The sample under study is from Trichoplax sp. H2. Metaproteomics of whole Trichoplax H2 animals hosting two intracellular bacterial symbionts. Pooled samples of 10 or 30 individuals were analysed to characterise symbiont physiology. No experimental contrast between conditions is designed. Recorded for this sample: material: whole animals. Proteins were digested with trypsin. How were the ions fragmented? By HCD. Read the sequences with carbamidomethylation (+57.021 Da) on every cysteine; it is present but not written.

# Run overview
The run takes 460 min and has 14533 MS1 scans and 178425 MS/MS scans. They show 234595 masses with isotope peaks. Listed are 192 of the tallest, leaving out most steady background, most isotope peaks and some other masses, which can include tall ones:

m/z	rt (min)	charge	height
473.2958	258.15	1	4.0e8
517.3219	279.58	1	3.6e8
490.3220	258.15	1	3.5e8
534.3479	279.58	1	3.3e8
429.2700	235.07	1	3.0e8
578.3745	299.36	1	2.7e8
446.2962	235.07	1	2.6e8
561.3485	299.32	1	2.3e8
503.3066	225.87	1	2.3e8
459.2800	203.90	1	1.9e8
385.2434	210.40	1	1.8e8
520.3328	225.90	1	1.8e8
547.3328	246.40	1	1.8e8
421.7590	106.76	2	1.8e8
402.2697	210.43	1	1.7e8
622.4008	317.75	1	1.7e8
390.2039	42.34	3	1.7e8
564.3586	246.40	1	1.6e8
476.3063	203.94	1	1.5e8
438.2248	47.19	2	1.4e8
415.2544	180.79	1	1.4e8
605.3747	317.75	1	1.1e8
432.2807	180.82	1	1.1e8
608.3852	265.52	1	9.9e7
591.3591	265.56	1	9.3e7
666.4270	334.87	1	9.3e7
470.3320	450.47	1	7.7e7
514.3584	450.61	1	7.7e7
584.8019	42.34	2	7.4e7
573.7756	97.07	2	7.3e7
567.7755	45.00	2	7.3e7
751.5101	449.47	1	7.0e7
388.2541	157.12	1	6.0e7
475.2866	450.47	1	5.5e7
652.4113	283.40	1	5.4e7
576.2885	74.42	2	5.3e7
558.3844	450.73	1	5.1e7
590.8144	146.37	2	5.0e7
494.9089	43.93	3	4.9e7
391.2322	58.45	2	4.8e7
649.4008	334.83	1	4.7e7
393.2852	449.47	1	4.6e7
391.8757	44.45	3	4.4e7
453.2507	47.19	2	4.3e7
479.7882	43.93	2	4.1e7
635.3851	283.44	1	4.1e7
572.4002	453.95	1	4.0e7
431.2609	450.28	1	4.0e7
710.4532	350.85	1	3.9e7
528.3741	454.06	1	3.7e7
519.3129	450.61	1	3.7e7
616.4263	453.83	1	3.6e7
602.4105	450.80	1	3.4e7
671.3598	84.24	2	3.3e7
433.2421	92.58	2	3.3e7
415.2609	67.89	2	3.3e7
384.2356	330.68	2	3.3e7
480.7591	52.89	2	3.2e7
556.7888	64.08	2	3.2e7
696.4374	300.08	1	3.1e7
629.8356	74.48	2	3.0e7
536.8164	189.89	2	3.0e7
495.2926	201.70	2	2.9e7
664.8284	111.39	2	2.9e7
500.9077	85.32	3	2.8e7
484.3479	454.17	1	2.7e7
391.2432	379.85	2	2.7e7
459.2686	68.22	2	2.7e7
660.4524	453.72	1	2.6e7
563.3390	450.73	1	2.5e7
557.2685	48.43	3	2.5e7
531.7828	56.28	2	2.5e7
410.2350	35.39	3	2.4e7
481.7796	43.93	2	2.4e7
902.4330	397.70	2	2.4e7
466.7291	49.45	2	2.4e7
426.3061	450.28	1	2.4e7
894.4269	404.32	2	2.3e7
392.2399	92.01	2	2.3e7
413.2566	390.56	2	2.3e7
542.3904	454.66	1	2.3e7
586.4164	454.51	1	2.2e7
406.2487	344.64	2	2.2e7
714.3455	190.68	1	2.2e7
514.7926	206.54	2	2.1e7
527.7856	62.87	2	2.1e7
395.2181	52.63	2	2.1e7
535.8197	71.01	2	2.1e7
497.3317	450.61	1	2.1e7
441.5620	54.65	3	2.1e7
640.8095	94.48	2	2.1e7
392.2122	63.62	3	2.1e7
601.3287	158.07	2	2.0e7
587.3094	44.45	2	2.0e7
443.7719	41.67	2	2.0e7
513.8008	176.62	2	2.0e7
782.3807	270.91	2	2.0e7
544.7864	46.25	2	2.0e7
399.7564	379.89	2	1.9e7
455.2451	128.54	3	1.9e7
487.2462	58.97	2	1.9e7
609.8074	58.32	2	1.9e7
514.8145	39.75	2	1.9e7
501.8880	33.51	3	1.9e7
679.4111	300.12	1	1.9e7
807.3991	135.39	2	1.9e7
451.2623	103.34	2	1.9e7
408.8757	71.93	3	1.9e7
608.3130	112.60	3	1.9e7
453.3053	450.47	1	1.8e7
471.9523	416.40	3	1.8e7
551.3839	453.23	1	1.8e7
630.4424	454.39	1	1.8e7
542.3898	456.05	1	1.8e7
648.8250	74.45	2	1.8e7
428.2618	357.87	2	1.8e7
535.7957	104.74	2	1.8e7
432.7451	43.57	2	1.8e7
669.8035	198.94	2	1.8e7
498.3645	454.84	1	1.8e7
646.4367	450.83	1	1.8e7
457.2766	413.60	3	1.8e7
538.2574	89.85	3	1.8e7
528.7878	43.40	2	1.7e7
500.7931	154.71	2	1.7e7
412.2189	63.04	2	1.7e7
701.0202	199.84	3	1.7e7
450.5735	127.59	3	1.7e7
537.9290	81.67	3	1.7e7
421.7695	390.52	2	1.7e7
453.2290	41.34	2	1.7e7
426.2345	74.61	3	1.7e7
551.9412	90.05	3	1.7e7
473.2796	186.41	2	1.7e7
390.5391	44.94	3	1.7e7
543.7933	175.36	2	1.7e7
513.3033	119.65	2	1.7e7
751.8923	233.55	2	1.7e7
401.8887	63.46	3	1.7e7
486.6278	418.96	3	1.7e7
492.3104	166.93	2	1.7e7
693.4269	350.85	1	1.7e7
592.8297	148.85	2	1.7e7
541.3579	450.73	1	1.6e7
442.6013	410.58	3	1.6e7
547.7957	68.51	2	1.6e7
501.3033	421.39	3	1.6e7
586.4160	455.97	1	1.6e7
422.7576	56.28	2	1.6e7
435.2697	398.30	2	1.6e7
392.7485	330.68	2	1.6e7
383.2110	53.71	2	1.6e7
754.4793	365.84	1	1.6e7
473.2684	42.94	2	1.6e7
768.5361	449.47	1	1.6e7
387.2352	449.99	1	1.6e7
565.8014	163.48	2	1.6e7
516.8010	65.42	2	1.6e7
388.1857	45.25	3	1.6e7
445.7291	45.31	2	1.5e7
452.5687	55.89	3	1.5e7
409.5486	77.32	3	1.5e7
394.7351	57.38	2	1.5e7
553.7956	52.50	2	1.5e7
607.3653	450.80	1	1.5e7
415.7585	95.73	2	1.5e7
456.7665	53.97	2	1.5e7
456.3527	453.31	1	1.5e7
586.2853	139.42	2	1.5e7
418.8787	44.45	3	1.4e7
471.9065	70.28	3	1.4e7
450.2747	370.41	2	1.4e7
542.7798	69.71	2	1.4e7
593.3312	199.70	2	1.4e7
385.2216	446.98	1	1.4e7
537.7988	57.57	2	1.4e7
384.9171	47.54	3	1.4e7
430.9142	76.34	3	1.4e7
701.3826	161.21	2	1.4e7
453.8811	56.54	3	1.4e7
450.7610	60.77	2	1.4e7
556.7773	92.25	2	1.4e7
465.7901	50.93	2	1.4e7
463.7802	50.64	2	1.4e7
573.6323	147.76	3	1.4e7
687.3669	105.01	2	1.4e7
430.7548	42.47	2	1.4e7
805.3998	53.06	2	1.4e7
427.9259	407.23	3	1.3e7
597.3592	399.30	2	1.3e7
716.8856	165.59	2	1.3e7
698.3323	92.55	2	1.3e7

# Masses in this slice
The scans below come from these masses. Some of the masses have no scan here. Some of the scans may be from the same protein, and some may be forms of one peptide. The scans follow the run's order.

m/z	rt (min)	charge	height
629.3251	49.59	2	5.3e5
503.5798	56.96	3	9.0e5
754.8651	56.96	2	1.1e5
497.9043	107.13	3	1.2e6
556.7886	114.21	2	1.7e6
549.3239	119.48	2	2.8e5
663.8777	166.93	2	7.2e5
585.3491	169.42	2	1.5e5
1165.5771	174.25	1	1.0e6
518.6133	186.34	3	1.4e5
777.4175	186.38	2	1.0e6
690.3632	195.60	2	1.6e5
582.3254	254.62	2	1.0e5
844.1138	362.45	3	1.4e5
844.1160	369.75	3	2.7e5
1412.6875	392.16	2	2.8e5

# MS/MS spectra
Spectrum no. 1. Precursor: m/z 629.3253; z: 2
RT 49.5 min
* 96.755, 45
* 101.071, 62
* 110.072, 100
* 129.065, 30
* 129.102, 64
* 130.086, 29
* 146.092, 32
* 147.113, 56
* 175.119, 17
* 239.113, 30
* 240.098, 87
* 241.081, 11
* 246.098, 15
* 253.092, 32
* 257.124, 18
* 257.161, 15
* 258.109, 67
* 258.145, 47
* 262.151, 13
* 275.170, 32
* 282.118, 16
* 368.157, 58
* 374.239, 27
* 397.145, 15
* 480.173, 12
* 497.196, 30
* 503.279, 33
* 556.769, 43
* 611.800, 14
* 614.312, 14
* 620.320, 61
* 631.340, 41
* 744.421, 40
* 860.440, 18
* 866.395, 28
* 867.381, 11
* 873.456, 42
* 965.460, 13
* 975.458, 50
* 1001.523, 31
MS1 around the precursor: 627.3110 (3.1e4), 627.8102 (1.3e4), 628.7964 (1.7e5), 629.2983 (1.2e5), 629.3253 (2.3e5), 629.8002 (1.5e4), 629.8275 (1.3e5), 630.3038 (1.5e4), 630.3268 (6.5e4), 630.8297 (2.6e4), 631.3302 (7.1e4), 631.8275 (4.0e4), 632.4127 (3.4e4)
Peak assignments: 101.071: a1+, 129.102: y1-H2O+, 130.086: y1-NH3+, 147.113: y1+, 239.113: b2-H2O+, 240.098: b2-NH3+, 257.124: b2+, 257.161: y2-H2O+, 258.109: internal QE, 258.145: y2-NH3+, 275.170: y2+, 368.157: b3-NH3+, 374.239: y3+, 497.196: b4-NH3+, 503.279: y4+, 614.312: y5-NH3+, 620.320: p-H2O++, 631.340: y5+, 744.421: y6+, 866.395: b7-H2O+, 867.381: b7-NH3+, 873.456: y7+, 965.460: b8-H2O+, 1001.523: y8+
Proposed sequence: QQQEIQEVQK
Probability: 99%

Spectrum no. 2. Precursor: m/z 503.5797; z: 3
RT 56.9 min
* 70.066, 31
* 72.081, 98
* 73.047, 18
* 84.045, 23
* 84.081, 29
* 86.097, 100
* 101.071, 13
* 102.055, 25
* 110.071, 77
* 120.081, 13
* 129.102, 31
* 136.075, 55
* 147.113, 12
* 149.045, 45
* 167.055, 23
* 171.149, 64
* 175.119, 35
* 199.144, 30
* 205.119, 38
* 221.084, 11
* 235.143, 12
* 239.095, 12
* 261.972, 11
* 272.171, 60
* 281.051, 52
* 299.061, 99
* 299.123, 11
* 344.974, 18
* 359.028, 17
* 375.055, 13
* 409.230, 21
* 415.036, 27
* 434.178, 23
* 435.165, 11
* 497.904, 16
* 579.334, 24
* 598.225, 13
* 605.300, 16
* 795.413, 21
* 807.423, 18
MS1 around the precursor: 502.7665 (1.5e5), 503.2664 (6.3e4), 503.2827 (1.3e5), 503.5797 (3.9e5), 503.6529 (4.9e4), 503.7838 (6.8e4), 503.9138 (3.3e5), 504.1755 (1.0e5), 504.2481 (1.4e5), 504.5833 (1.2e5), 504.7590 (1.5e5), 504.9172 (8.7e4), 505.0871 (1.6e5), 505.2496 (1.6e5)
Peak assignments: 70.066: imm(P), 72.081: imm(V), 84.045: imm(E-H2O), 86.097: imm(L/I), 101.071: a1+, 102.055: imm(E), 110.071: imm(H), 136.075: imm(Y), 175.119: y1+, 205.119: y3++, 272.171: y2+, 299.123: b5-H2O++, 409.230: y3+, 434.178: b4-H2O+, 435.165: b4-NH3+, 497.904: p-NH3+++, 579.334: y5+, 598.225: b5-NH3+, 795.413: y7+
Proposed sequence: QADHYVSEGLHPR
Probability: 90%

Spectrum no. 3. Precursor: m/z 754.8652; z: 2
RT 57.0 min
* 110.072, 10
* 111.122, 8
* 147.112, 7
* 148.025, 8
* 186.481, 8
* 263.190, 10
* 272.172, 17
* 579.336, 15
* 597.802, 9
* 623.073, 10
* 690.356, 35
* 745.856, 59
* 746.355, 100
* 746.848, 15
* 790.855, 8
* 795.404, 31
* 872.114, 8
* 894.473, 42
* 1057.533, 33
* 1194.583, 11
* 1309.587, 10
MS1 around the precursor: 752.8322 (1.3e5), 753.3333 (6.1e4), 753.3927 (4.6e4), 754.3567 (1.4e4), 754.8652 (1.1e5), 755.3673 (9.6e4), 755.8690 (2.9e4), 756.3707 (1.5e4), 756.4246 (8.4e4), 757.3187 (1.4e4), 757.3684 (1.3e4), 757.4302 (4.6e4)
The same neutral mass as scan 2, in a different charge state and at about the same time. The peaks in common include scan 2's y2+, y5+ and y7+.
Peak assignments: 110.072: imm(H), 272.172: y2+, 579.336: y5+, 597.802: y10++, 690.356: y6-H2O+, 745.856: p-H2O++, 746.355: p-NH3++, 795.404: y7+, 894.473: y8+, 1057.533: y9+, 1194.583: y10+
Proposed sequence: QADHYVSEGLHPR
Probability: 99%

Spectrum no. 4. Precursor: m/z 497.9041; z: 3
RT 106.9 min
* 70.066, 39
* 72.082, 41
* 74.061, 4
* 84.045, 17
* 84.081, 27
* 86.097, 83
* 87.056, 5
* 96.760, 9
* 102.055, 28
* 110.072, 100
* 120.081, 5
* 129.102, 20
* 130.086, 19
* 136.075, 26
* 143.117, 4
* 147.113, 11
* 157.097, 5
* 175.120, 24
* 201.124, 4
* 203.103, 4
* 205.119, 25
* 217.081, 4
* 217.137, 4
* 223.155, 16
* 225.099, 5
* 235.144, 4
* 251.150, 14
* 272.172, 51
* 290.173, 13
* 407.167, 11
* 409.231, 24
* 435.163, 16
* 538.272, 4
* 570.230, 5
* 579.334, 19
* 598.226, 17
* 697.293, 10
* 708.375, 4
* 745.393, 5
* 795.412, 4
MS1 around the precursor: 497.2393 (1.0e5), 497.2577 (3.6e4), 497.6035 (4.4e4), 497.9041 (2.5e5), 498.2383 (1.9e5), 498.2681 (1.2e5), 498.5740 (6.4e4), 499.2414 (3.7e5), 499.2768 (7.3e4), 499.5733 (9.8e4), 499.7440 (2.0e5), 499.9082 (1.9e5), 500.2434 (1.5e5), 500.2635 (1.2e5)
Relative to scan 3, the neutral mass is about 17.03 Da lighter. Shared peaks include scan 3's y2+, y5+ and y7+.
Peak assignments: 70.066: imm(P), 72.082: imm(V), 84.045: a1+, 86.097: imm(L/I), 102.055: imm(E), 110.072: imm(H), 136.075: imm(Y), 175.120: y1+, 205.119: y3++, 217.081: internal SE, 223.155: internal LH-CO, 251.150: internal LH, 272.172: y2+, 290.173: y5++, 407.167: a4+, 409.231: y3+, 435.163: b4+, 570.230: a5+, 579.334: y5+, 598.226: b5+, 697.293: b6+, 708.375: y6+, 795.412: y7+
Proposed sequence: (pyro)-QADHYVSEGLHPR
Probability: 99%

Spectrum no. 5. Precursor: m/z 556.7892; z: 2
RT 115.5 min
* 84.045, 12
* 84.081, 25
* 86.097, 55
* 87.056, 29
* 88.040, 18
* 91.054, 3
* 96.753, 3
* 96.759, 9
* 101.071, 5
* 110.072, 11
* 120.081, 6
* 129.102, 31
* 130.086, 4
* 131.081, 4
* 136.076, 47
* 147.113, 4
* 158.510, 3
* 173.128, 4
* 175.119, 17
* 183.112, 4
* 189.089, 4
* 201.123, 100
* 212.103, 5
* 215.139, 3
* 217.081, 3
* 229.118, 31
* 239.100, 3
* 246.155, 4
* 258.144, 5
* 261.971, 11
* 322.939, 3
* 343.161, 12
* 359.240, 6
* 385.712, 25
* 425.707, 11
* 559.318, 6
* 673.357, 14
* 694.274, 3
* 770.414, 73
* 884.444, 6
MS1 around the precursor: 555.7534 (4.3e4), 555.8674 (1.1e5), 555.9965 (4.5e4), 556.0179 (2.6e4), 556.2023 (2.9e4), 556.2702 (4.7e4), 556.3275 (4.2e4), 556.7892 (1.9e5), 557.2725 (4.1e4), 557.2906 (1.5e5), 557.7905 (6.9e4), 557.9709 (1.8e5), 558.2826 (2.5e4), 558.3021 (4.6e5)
Peak assignments: 84.045: imm(E-H2O), 86.097: imm(L/I), 87.056: imm(N), 88.040: a1+, 175.119: y1+, 201.123: a2+, 212.103: internal NP, 229.118: b2+, 246.155: y2+, 343.161: b3+, 359.240: y3+, 385.712: y7++, 559.318: y5+, 673.357: y6+, 770.414: y7+
Proposed sequence: DLNPNAEIAR
Probability: 99%

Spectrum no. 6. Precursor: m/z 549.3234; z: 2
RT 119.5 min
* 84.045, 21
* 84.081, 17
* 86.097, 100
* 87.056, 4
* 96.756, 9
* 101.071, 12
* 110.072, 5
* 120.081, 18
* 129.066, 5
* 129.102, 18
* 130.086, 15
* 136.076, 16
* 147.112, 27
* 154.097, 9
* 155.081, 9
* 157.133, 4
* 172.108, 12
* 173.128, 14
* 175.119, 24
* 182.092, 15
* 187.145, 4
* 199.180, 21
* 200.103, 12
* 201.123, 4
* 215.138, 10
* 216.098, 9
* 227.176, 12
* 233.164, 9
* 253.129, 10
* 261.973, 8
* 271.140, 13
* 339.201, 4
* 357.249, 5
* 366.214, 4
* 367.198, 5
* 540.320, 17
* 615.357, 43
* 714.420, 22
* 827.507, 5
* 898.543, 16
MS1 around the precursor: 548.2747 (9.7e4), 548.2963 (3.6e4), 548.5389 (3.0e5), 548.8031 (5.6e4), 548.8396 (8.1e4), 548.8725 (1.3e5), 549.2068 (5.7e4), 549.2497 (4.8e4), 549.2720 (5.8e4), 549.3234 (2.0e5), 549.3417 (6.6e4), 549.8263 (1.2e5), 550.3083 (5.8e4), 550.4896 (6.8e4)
Peak assignments: 84.045: imm(Q-NH3), 86.097: imm(L/I), 101.071: a1+, 172.108: a2+, 175.119: y1+, 182.092: b2-H2O+, 200.103: b2+, 253.129: b3-H2O+, 271.140: b3+, 366.214: b4-H2O+, 367.198: b4-NH3+, 540.320: p-H2O++, 615.357: y5+, 714.420: y6+, 827.507: y7+, 898.543: y8+
Proposed sequence: QAALVALQQR
Probability: 99%

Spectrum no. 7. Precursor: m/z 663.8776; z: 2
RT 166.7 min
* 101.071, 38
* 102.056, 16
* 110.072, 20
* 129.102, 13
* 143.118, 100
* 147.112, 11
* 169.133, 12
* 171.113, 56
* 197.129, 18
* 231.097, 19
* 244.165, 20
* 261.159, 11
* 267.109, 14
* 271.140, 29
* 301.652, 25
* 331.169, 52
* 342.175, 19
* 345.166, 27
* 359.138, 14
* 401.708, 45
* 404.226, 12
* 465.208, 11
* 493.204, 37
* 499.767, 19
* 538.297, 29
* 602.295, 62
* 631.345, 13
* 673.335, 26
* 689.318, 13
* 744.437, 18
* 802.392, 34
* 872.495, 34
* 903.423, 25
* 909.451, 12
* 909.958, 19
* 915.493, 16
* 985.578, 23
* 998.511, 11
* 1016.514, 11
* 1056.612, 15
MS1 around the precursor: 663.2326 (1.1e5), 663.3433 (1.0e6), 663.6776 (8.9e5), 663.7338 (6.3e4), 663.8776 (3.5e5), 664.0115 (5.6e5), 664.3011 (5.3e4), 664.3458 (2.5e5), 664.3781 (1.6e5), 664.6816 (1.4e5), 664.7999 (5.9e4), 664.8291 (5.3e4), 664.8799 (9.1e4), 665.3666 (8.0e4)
Peak assignments: 101.071: imm(Q), 271.140: b3+, 342.175: b4+, 404.226: y4+, 631.345: y6+, 744.437: y7+, 872.495: y8+, 985.578: y9+, 1056.612: y10+
Proposed sequence: AAQALQLNISAAR
Probability: 99%

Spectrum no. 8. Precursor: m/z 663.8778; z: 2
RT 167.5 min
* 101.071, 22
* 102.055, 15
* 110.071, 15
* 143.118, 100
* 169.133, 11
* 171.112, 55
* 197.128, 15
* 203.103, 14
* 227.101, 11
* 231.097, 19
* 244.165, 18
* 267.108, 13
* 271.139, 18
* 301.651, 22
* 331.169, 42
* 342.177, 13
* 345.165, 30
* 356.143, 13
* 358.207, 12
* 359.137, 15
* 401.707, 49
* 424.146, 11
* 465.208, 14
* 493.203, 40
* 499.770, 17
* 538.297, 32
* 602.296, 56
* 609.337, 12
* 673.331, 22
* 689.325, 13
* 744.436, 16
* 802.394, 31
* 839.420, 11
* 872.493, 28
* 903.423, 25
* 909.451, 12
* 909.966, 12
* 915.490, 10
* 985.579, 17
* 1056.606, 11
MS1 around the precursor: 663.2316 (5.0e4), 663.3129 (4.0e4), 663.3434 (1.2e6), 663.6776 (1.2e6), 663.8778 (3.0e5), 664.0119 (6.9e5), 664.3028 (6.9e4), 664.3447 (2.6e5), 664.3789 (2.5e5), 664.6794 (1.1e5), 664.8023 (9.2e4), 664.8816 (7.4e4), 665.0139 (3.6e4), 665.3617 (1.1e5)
Same precursor as scan 7. The peaks in common include scan 7's b3+, b4+, y7+, y8+, y9+ and y10+.
Peak assignments: 101.071: imm(Q), 271.139: b3+, 342.177: b4+, 744.436: y7+, 872.493: y8+, 985.579: y9+, 1056.606: y10+
Proposed sequence: AAQALQLNISAAR
Probability: 90%

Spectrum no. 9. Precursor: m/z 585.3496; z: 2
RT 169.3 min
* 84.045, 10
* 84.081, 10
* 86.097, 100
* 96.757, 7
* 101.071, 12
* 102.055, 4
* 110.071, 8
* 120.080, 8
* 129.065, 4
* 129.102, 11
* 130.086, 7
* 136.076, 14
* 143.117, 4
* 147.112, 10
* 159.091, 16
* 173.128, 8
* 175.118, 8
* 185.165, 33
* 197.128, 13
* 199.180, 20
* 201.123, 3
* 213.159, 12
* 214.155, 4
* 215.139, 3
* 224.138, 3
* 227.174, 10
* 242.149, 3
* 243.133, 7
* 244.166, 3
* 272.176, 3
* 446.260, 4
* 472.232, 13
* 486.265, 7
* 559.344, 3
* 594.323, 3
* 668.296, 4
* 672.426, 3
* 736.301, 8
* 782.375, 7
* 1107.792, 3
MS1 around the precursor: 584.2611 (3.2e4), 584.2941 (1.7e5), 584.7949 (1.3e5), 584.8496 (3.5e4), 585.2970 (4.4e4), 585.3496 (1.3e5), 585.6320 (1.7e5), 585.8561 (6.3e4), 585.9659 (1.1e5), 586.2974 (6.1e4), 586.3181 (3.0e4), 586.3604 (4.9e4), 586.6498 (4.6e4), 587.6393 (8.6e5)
Peak assignments: 84.045: imm(E-H2O), 84.081: imm(K-NH3), 86.097: imm(L/I), 101.071: a1+, 102.055: imm(E), 129.102: y1-H2O+, 130.086: y1-NH3+, 147.112: y1+, 214.155: a2+, 224.138: b2-H2O+, 242.149: b2+, 446.260: y4+, 559.344: y5+, 594.323: b5-NH3+, 672.426: y6+
Proposed sequence: QLQQLLAVEK
Probability: 99%

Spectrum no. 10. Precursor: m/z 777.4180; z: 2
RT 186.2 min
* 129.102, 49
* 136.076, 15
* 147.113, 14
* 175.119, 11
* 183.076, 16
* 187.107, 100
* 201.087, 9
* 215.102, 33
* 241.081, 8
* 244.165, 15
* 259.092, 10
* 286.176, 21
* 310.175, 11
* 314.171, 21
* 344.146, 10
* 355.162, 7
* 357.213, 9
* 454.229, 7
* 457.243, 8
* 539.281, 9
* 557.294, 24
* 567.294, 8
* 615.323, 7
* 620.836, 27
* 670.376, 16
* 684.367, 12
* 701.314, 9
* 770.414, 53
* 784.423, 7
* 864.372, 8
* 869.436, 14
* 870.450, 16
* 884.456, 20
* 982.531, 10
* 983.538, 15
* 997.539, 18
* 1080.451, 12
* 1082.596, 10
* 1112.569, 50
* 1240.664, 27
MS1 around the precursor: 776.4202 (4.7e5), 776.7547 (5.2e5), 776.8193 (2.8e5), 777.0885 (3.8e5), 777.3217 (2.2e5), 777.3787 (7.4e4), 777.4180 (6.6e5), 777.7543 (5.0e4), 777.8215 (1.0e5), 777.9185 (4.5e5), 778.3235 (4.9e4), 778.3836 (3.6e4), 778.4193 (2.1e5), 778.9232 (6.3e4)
Relative to scan 5, this peptide measures about 441.26 Da heavier. Shared peaks include that scan's y1+ and y7+. Shifted by that mass: that scan's b2+ to 670.376 (b6+ here), b3+ to 784.423 (b7+ here).
Peak assignments: 175.119: y1+, 183.076: b2-H2O+, 201.087: b2+, 286.176: a3+, 314.171: b3+, 357.213: internal IKD, 539.281: b5-H2O+, 557.294: b5+, 620.836: y11++, 670.376: b6+, 770.414: y7+, 784.423: b7+, 884.456: y8+, 997.539: y9+, 1112.569: y10+, 1240.664: y11+
Proposed sequence: (ac)-SAIKDLNPNAEIAR
Probability: 99%
Likely interfering peptide: DVEETDYDEFYK (2+), giving 147.113: y1+, 215.102: b2+, 310.175: y2+, 344.146: b3+, 457.243: y3+, 701.314: y5+, 864.372: y6+, 1080.451: y8+

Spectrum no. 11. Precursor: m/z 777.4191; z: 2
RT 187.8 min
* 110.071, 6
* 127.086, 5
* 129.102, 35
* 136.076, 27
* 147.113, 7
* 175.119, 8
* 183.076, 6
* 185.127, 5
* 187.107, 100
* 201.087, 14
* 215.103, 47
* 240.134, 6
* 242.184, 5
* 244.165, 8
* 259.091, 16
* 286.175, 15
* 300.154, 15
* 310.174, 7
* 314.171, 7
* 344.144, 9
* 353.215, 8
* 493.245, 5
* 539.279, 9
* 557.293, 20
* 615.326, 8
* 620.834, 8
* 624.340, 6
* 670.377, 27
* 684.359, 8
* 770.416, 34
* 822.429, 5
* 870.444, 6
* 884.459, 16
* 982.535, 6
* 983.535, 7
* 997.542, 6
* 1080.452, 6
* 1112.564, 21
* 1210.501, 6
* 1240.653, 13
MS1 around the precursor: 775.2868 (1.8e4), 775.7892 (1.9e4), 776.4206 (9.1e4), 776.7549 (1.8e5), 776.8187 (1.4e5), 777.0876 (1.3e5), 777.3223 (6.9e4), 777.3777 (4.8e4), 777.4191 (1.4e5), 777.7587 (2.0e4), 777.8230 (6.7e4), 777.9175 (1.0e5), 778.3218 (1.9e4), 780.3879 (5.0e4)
Same precursor as scan 10, but 2 min later. Shared peaks include scan 10's b6+, y1+, y7+, y8+, y9+, y10+, y11+ and y11++.
Peak assignments: 175.119: y1+, 183.076: b2-H2O+, 201.087: b2+, 286.175: a3+, 314.171: b3+, 539.279: b5-H2O+, 557.293: b5+, 620.834: y11++, 670.377: b6+, 770.416: y7+, 884.459: y8+, 997.542: y9+, 1112.564: y10+, 1240.653: y11+
Proposed sequence: (ac)-SAIKDLNPNAEIAR
Probability: 99%

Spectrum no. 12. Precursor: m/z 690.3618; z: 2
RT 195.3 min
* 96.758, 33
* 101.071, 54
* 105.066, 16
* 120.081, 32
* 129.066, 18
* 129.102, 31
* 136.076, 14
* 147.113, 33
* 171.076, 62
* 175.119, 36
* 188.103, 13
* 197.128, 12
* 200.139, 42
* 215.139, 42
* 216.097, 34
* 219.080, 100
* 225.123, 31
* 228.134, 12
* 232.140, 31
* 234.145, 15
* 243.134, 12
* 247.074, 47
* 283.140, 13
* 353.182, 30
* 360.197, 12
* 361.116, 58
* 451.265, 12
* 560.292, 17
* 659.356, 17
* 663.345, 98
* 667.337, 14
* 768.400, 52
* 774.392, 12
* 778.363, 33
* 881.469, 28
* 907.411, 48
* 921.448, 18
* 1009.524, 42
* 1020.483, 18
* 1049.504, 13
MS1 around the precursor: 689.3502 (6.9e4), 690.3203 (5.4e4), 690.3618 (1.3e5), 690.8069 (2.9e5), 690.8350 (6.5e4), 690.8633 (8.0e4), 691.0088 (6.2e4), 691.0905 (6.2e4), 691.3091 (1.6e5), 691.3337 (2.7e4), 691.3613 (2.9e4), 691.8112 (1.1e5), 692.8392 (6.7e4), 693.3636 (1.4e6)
Peak assignments: 101.071: imm(Q), 136.076: imm(Y), 175.119: y1+, 215.139: a2+, 225.123: b2-H2O+, 243.134: b2+, 353.182: b3-H2O+, 451.265: y3+, 560.292: y9-H2O++, 667.337: y5+, 768.400: y6+, 881.469: y7+, 1009.524: y8+
Proposed sequence: ELQQLTTDYLR
Probability: 99%

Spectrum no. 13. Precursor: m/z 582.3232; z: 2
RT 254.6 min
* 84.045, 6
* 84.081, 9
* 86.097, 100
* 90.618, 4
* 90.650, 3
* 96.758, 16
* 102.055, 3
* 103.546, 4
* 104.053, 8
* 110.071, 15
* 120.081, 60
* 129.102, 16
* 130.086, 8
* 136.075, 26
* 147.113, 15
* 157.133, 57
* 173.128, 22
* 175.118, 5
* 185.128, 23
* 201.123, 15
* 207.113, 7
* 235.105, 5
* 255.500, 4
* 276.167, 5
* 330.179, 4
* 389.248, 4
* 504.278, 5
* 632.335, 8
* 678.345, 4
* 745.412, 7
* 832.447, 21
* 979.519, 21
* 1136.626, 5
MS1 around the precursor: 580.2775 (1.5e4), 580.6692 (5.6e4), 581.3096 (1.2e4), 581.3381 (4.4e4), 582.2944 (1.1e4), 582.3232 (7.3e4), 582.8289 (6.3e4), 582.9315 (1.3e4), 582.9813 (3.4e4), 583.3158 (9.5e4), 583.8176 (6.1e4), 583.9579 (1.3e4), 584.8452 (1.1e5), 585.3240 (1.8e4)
Peak assignments: 84.045: imm(Q-NH3), 86.097: imm(L/I), 120.081: imm(F), 157.133: a2+, 173.128: internal SL-CO, 175.118: y1+, 185.128: b2+, 201.123: internal SL, 207.113: internal FS-CO, 235.105: internal FS, 276.167: y2+, 389.248: y3+, 504.278: y4+, 632.335: y5+, 745.412: y6+, 832.447: y7+, 979.519: y8+
Proposed sequence: AIFSLQDLTR
Probability: 99%

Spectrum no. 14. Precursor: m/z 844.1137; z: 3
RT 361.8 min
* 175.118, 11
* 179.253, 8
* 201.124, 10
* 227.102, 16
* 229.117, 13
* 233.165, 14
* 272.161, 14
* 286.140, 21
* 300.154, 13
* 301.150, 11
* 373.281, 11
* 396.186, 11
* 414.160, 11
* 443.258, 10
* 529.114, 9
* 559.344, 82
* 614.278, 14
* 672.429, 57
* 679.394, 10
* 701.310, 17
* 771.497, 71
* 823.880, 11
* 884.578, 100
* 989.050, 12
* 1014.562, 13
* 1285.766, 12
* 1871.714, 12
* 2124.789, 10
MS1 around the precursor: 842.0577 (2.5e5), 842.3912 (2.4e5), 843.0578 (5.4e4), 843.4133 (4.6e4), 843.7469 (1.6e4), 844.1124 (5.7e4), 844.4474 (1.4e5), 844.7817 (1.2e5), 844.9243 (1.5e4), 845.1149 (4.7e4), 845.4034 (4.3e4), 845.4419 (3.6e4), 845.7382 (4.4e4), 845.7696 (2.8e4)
Peak assignments: 201.124: internal DI-CO, 229.117: internal DI, 272.161: b3+, 300.154: internal IGE, 301.150: internal TAQ, 373.281: y3+, 559.344: y5+, 672.429: y6+, 701.310: b7+, 771.497: y7+, 884.578: y8+, 1285.766: y12+
Proposed sequence: VATAQDDITGDGTTSNVLVIGELLK
Probability: 90%

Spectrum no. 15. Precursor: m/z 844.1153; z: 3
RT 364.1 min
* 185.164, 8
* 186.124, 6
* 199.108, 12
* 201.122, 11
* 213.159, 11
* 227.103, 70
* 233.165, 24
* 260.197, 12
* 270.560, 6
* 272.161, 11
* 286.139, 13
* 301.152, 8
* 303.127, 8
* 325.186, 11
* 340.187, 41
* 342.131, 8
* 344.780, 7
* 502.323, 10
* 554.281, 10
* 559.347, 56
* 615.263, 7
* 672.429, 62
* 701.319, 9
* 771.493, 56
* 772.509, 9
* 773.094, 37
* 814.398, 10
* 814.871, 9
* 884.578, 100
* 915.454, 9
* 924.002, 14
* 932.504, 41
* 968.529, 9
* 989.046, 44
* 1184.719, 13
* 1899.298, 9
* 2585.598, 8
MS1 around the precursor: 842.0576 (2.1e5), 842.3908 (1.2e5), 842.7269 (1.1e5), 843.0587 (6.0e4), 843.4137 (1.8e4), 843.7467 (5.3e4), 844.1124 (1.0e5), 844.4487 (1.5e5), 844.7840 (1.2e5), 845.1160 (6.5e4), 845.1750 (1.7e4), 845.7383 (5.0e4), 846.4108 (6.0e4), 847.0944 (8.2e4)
The same precursor as scan 14, but 2 min later. Shared peaks include that scan's b3+, b7+, y5+, y6+, y7+ and y8+.
Peak assignments: 185.164: internal VL-CO, 213.159: internal VL, 260.197: y2+, 272.161: b3+, 301.152: internal TAQ, 325.186: b4-H2O+, 502.323: y4+, 559.347: y5+, 672.429: y6+, 701.319: b7+, 771.493: y7+, 814.398: b8+, 884.578: y8+, 915.454: b9+, 1184.719: y11+
Proposed sequence: VATAQDDITGDGTTSNVLVIGELLK
Probability: 90%

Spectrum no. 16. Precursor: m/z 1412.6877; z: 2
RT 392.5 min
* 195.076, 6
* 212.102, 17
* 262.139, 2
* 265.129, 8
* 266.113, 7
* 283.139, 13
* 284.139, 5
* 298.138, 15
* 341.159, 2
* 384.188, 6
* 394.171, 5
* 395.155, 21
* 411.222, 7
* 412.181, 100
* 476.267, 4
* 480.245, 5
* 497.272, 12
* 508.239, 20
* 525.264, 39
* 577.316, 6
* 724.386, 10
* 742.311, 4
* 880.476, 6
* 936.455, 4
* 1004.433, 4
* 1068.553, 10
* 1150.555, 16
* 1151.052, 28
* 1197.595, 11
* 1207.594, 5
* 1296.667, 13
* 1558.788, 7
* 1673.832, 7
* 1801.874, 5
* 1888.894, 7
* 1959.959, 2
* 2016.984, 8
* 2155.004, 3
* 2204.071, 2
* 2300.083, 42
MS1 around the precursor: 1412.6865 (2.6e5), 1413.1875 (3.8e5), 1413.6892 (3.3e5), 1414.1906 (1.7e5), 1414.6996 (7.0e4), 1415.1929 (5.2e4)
Peak assignments: 195.076: b2-NH3+, 212.102: b2+, 262.139: y2+, 265.129: b3-H2O+, 266.113: b3-NH3+, 283.139: b3+, 284.139: internal PW, 298.138: internal PAE, 341.159: internal PWG, 384.188: a4+, 394.171: b4-H2O+, 395.155: b4-NH3+, 411.222: internal PAEI, 412.181: b4+, 476.267: y4+, 497.272: a5+, 508.239: b5-NH3+, 525.264: b5+, 577.316: y5+, 724.386: y6+, 880.476: y8+, 936.455: b9+, 1068.553: y10+, 1150.555: y22++, 1151.052: y22++ isotope, 1197.595: y11+, 1296.667: y12+, 1558.788: y14+, 1673.832: y15+, 1801.874: y17+, 1888.894: y18+, 1959.959: y19+, 2016.984: y20+, 2300.083: y22+
Proposed sequence: NPAEIPWGASGADYVVESTGVFTTLDK
Probability: 75%

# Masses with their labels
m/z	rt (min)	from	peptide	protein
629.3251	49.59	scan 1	QQQEIQEVQK	Pericentriolar material 1 protein C-terminal domain-containing protein (B3SD46)
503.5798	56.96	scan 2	QADHYVSEGLHPR	T-complex protein 1 subunit zeta (B3SAN6)
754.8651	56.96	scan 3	QADHYVSEGLHPR	T-complex protein 1 subunit zeta (B3SAN6)
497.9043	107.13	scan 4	(pyro)-QADHYVSEGLHPR	T-complex protein 1 subunit zeta (B3SAN6)
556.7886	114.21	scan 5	DLNPNAEIAR	T-complex protein 1 subunit zeta (B3SAN6)
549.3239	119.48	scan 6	QAALVALQQR	Pericentriolar material 1 protein C-terminal domain-containing protein (B3SD46)
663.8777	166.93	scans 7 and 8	AAQALQLNISAAR	T-complex protein 1 subunit zeta (B3SAN6)
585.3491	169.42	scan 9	QLQQLLAVEK	Pericentriolar material 1 protein C-terminal domain-containing protein (B3SD46)
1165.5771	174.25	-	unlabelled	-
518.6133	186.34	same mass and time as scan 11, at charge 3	(ac)-SAIKDLNPNAEIAR	T-complex protein 1 subunit zeta (B3SAN6)
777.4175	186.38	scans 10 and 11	(ac)-SAIKDLNPNAEIAR	T-complex protein 1 subunit zeta (B3SAN6)
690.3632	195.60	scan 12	ELQQLTTDYLR	Pericentriolar material 1 protein C-terminal domain-containing protein (B3SD46)
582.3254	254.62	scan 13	AIFSLQDLTR	Pericentriolar material 1 protein C-terminal domain-containing protein (B3SD46)
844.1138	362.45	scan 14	VATAQDDITGDGTTSNVLVIGELLK	T-complex protein 1 subunit zeta (B3SAN6)
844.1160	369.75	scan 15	VATAQDDITGDGTTSNVLVIGELLK	T-complex protein 1 subunit zeta (B3SAN6)
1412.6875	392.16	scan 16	NPAEIPWGASGADYVVESTGVFTTLDK (uncertain)	-

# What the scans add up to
- Scans 1, 6, 9, 12 and 13: 5 peptides of Pericentriolar material 1 protein C-terminal domain-containing protein (TRIADDRAFT_62202, B3SD46, Trichoplax adhaerens). These scans cover residues 273-282, 541-550, 734-743, 850-860 and 863-872 of its 1371 residues.
- Scans 2, 3, 4, 5, 7, 8, 10, 11, 14 and 15: 5 peptides of T-complex protein 1 subunit zeta (TRIADDRAFT_38421, B3SAN6, Trichoplax adhaerens). These scans cover residues 2-28 and 80-117 of its 531 residues.